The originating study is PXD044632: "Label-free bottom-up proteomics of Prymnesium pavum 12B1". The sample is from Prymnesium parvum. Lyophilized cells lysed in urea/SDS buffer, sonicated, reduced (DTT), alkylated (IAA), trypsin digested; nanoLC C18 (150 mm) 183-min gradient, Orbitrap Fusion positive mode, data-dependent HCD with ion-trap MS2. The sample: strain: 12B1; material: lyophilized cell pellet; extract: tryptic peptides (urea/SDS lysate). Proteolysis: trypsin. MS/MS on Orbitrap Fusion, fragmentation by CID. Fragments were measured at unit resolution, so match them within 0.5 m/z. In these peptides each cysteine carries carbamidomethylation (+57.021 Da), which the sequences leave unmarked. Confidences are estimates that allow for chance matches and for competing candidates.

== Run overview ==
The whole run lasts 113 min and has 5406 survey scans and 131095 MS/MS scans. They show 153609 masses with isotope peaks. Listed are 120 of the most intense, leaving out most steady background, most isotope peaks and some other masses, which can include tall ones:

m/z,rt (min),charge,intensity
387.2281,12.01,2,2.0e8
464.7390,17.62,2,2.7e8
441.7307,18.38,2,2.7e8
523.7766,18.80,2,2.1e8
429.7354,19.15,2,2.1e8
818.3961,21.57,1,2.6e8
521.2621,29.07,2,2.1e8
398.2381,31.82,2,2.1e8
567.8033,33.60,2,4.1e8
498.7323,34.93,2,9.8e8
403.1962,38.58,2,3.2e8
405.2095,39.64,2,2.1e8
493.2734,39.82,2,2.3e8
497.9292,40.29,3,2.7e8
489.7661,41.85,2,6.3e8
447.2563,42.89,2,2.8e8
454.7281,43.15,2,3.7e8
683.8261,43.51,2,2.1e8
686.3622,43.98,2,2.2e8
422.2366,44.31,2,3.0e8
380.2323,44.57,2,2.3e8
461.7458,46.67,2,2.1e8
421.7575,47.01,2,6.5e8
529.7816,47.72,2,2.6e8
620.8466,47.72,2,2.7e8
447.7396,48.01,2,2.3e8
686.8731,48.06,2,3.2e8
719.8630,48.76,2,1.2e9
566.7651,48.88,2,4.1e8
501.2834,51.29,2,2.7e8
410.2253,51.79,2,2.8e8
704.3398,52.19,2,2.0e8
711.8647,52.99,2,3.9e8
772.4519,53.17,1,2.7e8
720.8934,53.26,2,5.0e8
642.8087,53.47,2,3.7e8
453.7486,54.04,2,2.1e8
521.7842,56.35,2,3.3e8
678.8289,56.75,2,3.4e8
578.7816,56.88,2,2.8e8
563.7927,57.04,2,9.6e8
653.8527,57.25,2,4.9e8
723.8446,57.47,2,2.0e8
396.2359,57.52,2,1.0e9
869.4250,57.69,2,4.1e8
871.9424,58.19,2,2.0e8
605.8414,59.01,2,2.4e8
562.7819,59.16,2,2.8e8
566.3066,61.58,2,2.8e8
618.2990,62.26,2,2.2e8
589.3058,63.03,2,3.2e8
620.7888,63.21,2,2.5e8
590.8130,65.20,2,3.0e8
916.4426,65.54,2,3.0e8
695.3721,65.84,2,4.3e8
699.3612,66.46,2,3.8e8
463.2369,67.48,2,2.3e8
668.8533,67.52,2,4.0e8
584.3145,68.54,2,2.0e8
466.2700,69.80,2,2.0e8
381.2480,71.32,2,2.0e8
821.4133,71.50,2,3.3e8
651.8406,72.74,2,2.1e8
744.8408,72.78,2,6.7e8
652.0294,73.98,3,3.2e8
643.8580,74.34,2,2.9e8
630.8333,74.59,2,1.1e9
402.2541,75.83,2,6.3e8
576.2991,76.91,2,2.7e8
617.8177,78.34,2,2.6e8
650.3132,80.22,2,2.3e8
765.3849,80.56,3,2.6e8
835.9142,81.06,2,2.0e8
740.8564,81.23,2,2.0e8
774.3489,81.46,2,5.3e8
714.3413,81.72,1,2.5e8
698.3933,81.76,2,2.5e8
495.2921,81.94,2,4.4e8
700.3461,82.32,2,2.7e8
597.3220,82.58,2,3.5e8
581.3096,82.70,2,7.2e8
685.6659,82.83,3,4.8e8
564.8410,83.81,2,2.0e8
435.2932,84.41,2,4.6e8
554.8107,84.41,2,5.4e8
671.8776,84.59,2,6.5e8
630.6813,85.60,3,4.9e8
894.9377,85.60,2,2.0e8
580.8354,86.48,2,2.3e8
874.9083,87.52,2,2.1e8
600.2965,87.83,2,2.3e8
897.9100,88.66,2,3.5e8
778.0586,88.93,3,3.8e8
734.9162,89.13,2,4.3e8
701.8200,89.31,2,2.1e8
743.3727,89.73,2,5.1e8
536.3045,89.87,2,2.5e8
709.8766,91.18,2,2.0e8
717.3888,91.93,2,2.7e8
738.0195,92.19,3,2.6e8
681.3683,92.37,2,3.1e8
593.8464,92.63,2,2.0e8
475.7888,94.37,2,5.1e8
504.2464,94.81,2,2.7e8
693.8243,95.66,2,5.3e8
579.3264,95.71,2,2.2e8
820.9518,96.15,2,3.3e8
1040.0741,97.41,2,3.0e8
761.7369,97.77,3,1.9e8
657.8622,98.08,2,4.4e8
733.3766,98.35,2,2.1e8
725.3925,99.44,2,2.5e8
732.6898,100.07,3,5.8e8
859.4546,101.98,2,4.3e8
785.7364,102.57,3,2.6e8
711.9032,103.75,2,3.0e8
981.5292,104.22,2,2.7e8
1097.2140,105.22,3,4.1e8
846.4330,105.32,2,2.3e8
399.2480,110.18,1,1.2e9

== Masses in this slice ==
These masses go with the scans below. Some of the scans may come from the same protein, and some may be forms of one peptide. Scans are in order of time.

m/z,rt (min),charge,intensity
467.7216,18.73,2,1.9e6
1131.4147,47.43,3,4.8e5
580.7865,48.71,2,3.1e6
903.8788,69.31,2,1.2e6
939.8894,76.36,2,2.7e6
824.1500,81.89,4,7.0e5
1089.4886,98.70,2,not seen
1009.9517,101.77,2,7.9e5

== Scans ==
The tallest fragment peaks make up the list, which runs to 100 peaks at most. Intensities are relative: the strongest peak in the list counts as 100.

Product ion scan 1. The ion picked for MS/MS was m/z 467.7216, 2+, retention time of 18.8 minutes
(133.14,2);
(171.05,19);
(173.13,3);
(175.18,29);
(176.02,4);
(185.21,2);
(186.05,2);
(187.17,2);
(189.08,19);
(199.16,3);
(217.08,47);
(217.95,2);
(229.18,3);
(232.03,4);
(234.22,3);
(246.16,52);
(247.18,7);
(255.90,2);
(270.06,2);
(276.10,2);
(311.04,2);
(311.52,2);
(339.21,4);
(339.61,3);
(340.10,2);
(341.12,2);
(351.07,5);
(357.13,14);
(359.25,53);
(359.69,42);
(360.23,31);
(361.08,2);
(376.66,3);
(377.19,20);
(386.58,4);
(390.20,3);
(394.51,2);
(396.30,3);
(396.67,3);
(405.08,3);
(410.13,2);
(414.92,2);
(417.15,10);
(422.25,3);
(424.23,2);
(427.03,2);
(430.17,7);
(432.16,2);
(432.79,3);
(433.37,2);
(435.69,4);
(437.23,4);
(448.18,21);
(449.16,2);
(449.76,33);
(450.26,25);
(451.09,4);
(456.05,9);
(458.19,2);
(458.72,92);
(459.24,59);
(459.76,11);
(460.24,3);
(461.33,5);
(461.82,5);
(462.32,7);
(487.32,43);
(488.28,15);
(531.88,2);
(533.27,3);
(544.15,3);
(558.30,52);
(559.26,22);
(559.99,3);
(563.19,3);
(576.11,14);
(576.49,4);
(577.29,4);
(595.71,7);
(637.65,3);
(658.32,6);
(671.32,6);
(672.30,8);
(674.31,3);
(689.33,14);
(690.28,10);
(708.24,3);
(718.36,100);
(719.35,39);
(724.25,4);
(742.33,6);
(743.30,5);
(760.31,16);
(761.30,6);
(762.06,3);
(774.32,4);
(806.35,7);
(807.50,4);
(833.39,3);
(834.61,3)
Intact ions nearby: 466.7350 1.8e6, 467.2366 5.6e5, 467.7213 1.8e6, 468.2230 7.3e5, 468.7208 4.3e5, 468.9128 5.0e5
Ions assigned: 175.18 y1 +R, 246.16 y2 +A, 359.25 y3 +L, 487.32 y4 +Q, 558.30 y5 +A, 718.36 y6 +C, 359.69 y6^2, 833.39 y7 +D, 417.15 y7^2, 217.08 b2 +TD, 377.19 b3 +C, 448.18 b4 +A, 576.11 b5 +Q, 689.33 b6 +L, 760.31 b7 +A, 229.18 y2-NH3, 199.16 b2-H2O, 430.17 b4-H2O, 671.32 b6-H2O, 672.30 b6-NH3, 742.33 b7-H2O, 189.08 a2, 458.72 prec-H2O^2, 449.16 b4 isotope, 488.28 y4 isotope, 559.26 y5 isotope, 719.35 y6 isotope, 761.30 b7 isotope
Candidates, best first:
1. TDCAQLAR, 99%

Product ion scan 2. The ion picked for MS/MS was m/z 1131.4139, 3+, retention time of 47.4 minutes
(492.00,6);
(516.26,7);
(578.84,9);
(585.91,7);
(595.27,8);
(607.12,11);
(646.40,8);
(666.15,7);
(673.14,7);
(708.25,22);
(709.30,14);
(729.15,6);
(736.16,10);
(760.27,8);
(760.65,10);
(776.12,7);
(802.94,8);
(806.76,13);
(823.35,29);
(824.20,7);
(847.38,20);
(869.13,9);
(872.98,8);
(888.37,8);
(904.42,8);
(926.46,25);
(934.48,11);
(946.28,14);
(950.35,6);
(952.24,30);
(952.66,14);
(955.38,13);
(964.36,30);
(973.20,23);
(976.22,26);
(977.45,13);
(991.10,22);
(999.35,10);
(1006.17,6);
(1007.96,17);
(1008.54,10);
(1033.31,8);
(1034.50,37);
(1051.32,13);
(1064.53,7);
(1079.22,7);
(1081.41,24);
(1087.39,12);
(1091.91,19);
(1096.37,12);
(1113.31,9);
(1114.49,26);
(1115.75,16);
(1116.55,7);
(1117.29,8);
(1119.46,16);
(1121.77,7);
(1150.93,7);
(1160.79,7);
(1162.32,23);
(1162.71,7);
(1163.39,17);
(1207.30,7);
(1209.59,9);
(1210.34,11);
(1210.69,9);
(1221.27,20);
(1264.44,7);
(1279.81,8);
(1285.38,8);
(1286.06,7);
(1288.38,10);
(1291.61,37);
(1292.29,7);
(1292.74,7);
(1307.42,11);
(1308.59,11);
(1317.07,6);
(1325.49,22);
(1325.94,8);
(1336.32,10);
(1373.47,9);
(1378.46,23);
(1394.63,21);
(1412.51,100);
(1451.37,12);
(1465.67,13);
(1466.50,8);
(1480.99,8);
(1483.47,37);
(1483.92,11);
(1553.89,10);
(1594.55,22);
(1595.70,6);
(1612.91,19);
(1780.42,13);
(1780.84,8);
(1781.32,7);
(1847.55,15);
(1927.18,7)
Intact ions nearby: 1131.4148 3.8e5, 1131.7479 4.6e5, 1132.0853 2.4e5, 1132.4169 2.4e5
Ions assigned: 607.12 y5, 708.25 y6 +T, 823.35 y7 +D, 952.24 y8 +E, 1081.41 y9 +E, 1210.34 y10 +E, 1325.49 y11 +D, 1412.51 y12 +S, 1483.47 y13 +A, 806.76 y14^2 +E, 964.36 y17^2 +EGE, 1007.96 y18^2 +S, 1051.32 y19^2 +S, 1115.75 y20^2 +E, 1317.07 y24^2, 1553.89 y28^2, 673.14 b5, 760.27 b6 +S, 847.38 b7 +S, 976.22 b8 +E, 1033.31 b9 +G, 1162.32 b10 +E, 1291.61 b11 +E, 646.40 b11^2, 1378.46 b12 +S, 1465.67 b13 +S, 1594.55 b14 +E, 991.10 b18^2, 1034.50 b19^2 +S, 1091.91 b20^2 +D, 1221.27 b22^2 +EE, 1285.38 b23^2 +E, 1307.42 y11-H2O, 1264.44 y23-H2O^2, 946.28 b17-H2O^2, 516.26 a4, 955.38 b17^2 or y17-H2O^2, 824.20 y7 isotope, 1308.59 y11-H2O isotope, 1595.70 b14 isotope
Candidates, best first:
1. REEEESSEGEESSEGEEASDEEEDTDGMER, 99%

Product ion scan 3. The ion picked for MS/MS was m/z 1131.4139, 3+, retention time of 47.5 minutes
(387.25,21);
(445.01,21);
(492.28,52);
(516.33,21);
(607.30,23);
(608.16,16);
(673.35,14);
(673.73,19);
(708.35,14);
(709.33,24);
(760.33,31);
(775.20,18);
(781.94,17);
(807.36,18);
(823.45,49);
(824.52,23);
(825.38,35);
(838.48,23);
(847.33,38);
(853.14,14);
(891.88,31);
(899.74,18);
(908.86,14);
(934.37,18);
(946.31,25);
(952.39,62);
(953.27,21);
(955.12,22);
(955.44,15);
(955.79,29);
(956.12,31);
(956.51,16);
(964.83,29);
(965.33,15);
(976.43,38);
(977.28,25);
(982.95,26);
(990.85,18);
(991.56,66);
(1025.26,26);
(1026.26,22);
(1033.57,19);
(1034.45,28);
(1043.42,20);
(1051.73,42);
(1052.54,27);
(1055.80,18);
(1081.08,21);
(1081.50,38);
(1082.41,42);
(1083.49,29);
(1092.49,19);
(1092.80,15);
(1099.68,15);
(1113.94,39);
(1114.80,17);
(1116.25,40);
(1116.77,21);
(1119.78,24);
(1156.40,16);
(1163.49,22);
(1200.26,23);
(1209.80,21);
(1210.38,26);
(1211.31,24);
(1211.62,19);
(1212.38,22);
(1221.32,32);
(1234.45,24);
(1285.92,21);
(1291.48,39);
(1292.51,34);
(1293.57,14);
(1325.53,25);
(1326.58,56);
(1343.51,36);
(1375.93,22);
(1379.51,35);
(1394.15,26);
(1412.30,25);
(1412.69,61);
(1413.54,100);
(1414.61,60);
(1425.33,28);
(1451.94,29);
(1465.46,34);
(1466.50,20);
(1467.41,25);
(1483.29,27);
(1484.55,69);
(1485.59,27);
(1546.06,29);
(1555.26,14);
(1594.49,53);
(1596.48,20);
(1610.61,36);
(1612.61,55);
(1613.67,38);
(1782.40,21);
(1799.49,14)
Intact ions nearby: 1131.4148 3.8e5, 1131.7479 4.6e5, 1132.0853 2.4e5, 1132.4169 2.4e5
The same precursor as scan 2 and at about the same time. Recurring here: that scan's y7, y8, y9, y10, y11, y12, y17^2 and y19^2.
Ions assigned: 492.28 y4, 607.30 y5 +D, 708.35 y6 +T, 823.45 y7 +D, 952.39 y8 +E, 1081.50 y9 +E, 1210.38 y10 +E, 1325.53 y11 +D, 1412.69 y12 +S, 1612.61 y14 +EA, 899.74 y16^2 +GE, 964.83 y17^2 +E, 1051.73 y19^2 +SS, 1116.25 y20^2 +E, 1425.33 y26^2, 673.35 b5, 760.33 b6 +S, 847.33 b7 +S, 976.43 b8 +E, 1033.57 b9 +G, 1291.48 b11 +EE, 1465.46 b13 +SS, 1594.49 b14 +E, 990.85 b18^2, 1034.45 b19^2 +S, 1156.40 b21^2 +DE, 1221.32 b22^2 +E, 934.37 y8-H2O, 387.25 a3, 955.44 b17^2 or y17-H2O^2, 824.52 y7 isotope, 953.27 y8 isotope, 977.28 b8 isotope, 1211.31 y10 isotope, 1292.51 b11 isotope, 1613.67 y14 isotope
Candidates, best first:
1. REEEESSEGEESSEGEEASDEEEDTDGMER, 99%

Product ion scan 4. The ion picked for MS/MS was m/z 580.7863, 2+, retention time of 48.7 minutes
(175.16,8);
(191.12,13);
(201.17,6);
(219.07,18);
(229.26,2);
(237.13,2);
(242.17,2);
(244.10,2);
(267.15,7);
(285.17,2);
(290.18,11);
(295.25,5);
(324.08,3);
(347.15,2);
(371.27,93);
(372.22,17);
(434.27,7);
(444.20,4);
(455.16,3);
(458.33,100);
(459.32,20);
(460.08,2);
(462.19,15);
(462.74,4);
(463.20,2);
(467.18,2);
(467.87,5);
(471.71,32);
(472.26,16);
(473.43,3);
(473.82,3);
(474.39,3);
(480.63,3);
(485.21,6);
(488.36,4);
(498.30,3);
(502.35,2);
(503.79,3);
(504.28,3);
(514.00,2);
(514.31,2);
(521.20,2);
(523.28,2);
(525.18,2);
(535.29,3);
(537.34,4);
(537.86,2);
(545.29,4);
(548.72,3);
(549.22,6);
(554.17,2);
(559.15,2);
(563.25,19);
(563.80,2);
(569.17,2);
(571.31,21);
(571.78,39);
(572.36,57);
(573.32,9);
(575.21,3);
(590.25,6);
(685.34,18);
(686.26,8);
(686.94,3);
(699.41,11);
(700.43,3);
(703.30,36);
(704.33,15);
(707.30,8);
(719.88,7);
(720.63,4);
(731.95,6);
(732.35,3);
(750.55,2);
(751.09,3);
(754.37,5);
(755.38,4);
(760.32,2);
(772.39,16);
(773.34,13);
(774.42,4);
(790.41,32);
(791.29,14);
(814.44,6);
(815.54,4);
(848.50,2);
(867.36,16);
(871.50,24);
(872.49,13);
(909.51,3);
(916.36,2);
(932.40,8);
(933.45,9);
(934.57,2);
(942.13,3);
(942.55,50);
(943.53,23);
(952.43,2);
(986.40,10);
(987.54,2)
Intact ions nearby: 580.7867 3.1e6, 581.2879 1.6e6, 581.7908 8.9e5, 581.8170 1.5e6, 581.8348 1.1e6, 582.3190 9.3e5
Ions assigned: 175.16 y1 +R, 371.27 y3 +PV, 458.33 y4 +S, 571.31 y5 +L, 699.41 y6 +Q, 814.44 y7 +D, 871.50 y8 +G, 942.55 y9 +A, 471.71 y9^2, 219.07 b2 +SM, 290.18 b3 +A, 347.15 b4 +G, 462.19 b5 +D, 590.25 b6 +Q, 703.30 b7 +L, 790.41 b8 +S, 986.40 b10 +PV, 201.17 b2-H2O, 444.20 b5-H2O, 685.34 b7-H2O, 772.39 b8-H2O, 191.12 a2, 571.78 prec-H2O^2, 372.22 y3 isotope, 459.32 y4 isotope, 700.43 y6 isotope, 704.33 b7 isotope, 791.29 b8 isotope, 815.54 y7 isotope, 872.49 y8 isotope, 943.53 y9 isotope, 987.54 b10 isotope
Candidates, best first:
1. SMAGDQLSPVR, 99%

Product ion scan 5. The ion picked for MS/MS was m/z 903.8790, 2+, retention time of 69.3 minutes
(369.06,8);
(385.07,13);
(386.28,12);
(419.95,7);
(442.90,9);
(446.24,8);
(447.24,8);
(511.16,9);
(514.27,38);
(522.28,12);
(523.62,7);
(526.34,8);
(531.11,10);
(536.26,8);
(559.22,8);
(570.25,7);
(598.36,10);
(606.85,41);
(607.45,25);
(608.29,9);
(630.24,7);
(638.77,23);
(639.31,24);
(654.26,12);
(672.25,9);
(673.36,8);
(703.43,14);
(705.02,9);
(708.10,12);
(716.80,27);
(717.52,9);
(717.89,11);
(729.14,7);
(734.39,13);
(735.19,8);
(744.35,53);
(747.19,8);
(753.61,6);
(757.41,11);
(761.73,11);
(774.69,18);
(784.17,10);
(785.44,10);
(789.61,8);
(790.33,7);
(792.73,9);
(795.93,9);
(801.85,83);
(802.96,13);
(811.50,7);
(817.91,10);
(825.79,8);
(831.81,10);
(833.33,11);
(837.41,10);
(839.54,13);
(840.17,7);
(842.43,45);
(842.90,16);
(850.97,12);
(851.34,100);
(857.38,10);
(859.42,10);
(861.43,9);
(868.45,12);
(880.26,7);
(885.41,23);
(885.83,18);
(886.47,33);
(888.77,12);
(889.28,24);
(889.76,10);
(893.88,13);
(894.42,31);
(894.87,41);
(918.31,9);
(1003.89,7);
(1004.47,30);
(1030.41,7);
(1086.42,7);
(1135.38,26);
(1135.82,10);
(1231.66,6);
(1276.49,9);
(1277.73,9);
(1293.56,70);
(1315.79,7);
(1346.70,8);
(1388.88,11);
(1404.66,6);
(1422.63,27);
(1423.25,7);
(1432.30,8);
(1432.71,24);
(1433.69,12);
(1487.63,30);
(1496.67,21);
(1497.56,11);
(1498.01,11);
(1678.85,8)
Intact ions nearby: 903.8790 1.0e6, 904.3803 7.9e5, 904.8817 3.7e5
Ions assigned: 703.43 y6, 889.28 y8 +GE, 1004.47 y9 +D, 1135.38 y10 +M, 1293.56 y12 +GT, 1422.63 y13 +E, 1678.85 y15 +QQ, 840.17 y15^2, 868.45 y16^2 +G, 385.07 b4, 514.27 b5 +E, 672.25 b7 +GT, 918.31 b9 +MD, 1487.63 b14, 744.35 b14^2, 801.85 b15^2 +D, 851.34 b16^2 +V, 559.22 y10-H2O^2, 1404.66 y13-H2O, 654.26 b7-H2O, 785.44 b8-H2O, 1086.42 b11-H2O, 894.87 prec-H2O^2
Candidates, best first:
1. AGQQEGTMDGEHFVDVS, 99%

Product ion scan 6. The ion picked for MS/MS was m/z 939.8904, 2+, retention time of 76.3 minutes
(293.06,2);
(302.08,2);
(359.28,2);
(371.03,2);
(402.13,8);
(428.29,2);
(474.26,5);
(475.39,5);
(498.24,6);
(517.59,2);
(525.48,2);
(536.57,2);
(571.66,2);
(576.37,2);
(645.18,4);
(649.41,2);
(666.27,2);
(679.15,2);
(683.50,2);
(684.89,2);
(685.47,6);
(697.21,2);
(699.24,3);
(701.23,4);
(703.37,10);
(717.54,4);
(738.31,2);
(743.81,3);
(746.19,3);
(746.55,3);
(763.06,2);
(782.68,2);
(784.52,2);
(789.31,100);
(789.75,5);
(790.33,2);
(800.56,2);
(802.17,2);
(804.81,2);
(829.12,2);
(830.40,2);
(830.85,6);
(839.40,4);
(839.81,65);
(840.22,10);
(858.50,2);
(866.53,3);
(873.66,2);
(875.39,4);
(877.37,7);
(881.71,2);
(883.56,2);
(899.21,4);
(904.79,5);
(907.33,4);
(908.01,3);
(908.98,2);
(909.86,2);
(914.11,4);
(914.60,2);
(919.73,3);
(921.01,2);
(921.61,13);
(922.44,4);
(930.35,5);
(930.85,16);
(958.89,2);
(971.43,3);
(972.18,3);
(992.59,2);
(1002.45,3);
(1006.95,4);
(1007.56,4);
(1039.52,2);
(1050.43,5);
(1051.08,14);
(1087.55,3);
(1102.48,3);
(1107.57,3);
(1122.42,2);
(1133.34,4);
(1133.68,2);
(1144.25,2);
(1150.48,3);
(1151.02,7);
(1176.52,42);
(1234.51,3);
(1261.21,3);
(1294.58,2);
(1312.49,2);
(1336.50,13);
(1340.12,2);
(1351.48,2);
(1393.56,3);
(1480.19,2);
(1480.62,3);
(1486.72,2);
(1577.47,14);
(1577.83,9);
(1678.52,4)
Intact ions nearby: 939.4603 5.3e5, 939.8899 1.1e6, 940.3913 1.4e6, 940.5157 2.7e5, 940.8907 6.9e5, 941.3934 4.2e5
Ions assigned: 498.24 y3 +CYR, 645.18 y4 +F, 746.19 y5 +T, 877.37 y6 +M, 1176.52 y9 +PSD, 1336.50 y10 +C, 1393.56 y11 +G, 1480.62 y12 +S, 1577.47 y13 +P, 789.31 y13^2, 839.81 y14^2 +T, 302.08 b3 +TVT, 703.37 b7, 1002.45 b10 +PSD, 1133.34 b11 +M, 1234.51 b12 +T, 930.85 prec-H2O^2
Candidates, best first:
1. TVTPSGCPSDMTFCYR, 99%

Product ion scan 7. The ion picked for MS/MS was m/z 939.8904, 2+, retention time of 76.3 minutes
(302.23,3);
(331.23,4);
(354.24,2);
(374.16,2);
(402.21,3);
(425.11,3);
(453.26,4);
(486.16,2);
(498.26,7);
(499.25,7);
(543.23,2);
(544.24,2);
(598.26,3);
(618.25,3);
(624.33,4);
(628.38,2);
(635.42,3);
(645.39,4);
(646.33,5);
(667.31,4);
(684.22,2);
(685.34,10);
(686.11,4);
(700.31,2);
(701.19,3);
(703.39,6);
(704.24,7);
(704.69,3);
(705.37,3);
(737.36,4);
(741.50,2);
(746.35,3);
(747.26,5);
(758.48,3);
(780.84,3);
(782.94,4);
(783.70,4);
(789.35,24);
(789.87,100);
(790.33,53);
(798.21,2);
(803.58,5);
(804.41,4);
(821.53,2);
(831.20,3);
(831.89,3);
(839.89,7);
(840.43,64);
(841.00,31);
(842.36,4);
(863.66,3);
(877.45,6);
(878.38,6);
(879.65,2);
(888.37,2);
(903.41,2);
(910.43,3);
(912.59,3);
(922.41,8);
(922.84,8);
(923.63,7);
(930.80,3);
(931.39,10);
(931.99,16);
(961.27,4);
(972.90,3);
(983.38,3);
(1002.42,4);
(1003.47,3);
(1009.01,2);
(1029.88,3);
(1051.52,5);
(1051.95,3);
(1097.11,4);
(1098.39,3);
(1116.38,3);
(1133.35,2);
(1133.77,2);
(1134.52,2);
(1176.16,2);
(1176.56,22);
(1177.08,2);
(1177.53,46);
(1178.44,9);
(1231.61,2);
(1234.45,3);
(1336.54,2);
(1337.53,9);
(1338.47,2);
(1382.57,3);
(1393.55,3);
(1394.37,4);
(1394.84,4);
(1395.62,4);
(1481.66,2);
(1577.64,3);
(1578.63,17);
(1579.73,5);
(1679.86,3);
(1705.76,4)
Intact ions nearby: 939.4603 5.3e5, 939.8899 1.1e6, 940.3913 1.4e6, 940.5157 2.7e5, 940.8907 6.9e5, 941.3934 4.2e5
The same precursor as scan 6 and at about the same time. Shared peaks include scan 6's y4, y5, y6, y9, y10, y11, y13 and y13^2.
Ions assigned: 498.26 y3 +CYR, 645.39 y4 +F, 746.35 y5 +T, 877.45 y6 +M, 1176.56 y9 +PSD, 1336.54 y10 +C, 1393.55 y11 +G, 1577.64 y13 +PS, 789.35 y13^2, 302.23 b3 +TVT, 543.23 b6 +PSG, 703.39 b7 +C, 1002.42 b10 +PSD, 1234.45 b12 +MT, 628.38 y4-NH3, 685.34 b7-H2O, 1003.47 b10 isotope, 1394.37 y11 isotope
Candidates, best first:
1. TVTPSGCPSDMTFCYR, 90%

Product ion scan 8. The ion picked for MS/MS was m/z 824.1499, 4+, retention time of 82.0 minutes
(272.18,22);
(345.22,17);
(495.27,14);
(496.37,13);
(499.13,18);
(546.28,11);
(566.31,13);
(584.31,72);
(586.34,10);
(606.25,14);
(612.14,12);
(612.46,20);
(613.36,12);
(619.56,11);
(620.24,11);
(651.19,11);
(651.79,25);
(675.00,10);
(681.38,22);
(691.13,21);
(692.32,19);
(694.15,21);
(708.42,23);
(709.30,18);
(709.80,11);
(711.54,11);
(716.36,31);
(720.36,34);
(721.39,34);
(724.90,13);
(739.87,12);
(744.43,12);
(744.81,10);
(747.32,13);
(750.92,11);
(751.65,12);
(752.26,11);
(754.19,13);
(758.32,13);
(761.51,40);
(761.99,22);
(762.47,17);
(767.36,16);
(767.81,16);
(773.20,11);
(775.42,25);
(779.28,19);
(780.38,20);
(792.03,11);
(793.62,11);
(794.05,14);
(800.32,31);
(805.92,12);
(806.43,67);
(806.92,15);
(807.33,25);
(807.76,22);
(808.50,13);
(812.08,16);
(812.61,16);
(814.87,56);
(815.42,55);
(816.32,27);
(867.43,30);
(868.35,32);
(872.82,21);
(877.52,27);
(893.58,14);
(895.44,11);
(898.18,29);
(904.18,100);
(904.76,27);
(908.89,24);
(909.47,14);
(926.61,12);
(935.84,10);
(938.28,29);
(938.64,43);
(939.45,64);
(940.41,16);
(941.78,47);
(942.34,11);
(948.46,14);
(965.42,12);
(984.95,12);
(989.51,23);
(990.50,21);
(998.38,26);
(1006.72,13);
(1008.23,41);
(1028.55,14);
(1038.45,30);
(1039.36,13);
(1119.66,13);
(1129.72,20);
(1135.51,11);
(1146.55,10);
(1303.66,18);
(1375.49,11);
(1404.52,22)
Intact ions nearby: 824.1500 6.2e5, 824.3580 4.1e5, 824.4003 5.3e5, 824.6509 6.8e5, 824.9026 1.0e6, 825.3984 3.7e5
Ions assigned: 606.25 y6, 721.39 y7 +D, 716.36 y14^2, 872.82 y17^2 +LSL, 904.18 y27^3, 941.78 y28^3 +L, 1008.23 y31^3 +AGA, 272.18 b3 +AAE, 584.31 b7, 681.38 b8 +P, 739.87 b16^2, 939.45 b30^3, 566.31 b7-H2O
Candidates, best first:
1. AAEAGALPKPPTAGMDALSLEERPAGADGAEDSK, 99%

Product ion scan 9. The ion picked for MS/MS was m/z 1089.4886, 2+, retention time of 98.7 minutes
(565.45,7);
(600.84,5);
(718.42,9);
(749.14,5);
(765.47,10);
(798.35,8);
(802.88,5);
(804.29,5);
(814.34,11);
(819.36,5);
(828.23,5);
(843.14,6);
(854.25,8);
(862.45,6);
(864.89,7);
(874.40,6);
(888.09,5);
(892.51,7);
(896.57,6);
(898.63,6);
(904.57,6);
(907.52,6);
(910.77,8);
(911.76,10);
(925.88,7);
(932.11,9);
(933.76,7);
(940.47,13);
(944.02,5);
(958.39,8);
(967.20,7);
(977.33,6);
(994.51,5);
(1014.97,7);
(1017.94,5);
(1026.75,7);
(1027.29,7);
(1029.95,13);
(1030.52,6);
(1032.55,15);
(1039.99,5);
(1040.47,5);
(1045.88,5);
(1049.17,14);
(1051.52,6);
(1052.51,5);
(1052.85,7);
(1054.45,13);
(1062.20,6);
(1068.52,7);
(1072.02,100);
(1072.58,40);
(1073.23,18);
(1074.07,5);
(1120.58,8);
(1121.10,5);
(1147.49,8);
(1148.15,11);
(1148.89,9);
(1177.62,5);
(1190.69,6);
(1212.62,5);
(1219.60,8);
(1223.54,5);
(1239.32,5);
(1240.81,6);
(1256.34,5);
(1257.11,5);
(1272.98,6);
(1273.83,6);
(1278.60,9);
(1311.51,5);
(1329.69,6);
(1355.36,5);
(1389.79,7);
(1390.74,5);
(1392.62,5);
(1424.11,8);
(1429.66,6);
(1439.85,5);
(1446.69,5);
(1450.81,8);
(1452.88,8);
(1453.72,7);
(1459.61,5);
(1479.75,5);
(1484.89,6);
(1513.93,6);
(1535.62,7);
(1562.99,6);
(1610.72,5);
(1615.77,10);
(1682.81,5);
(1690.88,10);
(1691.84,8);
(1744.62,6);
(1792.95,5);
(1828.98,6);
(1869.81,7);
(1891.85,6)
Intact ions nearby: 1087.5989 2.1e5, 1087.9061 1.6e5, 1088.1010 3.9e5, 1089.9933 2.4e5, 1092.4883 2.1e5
Ions assigned: no ion series assigned
Candidates, best first: unknown

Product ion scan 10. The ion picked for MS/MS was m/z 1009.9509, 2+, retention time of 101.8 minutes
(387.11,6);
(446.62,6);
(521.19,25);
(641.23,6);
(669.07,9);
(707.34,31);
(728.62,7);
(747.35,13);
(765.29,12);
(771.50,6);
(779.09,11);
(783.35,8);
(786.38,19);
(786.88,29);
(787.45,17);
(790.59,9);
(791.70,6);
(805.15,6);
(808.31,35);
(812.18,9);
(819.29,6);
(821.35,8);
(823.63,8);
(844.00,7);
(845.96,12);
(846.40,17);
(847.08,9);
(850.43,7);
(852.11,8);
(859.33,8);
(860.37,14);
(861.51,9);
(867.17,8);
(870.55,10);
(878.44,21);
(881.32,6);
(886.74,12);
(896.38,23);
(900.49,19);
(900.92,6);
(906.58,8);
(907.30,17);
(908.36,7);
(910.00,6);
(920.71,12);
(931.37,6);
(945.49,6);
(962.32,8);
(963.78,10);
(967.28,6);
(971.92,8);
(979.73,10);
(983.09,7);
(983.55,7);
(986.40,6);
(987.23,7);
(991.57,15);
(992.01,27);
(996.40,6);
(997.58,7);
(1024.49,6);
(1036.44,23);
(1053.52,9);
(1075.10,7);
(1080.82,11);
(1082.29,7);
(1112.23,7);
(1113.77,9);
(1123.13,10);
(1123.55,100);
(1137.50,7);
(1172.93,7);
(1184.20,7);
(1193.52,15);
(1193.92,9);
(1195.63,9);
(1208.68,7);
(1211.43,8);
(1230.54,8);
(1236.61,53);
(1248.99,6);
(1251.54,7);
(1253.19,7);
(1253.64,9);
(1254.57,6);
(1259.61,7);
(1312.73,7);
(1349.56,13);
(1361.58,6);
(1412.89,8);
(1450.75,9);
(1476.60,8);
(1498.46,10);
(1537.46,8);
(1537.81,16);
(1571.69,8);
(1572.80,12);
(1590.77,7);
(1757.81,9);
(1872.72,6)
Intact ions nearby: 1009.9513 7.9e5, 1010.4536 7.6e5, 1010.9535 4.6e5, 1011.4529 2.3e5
Ions assigned: 521.19 y4, 707.34 y6 +GE, 808.31 y7 +T, 907.30 y8 +V, 1036.44 y9 +E, 1123.55 y10 +S, 1236.61 y11 +I, 1349.56 y12 +L, 1450.75 y13 +T, 1537.81 y14 +S, 783.35 b7, 896.38 b8 +I, 983.55 b9 +S, 1211.43 b11 +EV, 1312.73 b12 +T, 1498.46 b14 +GE, 1872.72 b17 +CVD, 765.29 b7-H2O, 878.44 b8-H2O, 1193.52 b11-H2O, 1757.81 y16 or b16, 908.36 y8 isotope
Candidates, best first:
1. TCGYSTLISEVTGECVDK, 99%

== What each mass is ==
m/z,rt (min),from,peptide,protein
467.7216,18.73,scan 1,TDCAQLAR,Procollagen-proline 4-dioxygenase (A0AB34I7U6)
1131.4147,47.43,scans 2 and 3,REEEESSEGEESSEGEEASDEEEDTDGMER,Procollagen-proline 4-dioxygenase (A0AB34I7U6)
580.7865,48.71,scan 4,SMAGDQLSPVR,Procollagen-proline 4-dioxygenase (A0AB34I7U6)
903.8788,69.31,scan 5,AGQQEGTMDGEHFVDVS,N-acetyltransferase domain-containing protein (A0AB34INI8)
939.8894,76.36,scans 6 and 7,TVTPSGCPSDMTFCYR,ShKT domain-containing protein (A0AB34JDC8)
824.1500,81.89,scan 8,AAEAGALPKPPTAGMDALSLEERPAGADGAEDSK,N-acetyltransferase domain-containing protein (A0AB34INI8)
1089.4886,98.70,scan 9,not assigned,-
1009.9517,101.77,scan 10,TCGYSTLISEVTGECVDK,Procollagen-proline 4-dioxygenase (A0AB34I7U6)

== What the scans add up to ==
- Scans 1, 2, 3, 4 and 10: 4 peptides of Procollagen-proline 4-dioxygenase (AB1Y20_017205, A0AB34I7U6). These scans cover residues 78-107, 207-214, 236-253 and 361-371 of its 532 residues.
- Scans 5 and 8: 2 peptides of N-acetyltransferase domain-containing protein (AB1Y20_011064, A0AB34INI8). These scans cover residues 160-193 and 197-213 of its 213 residues.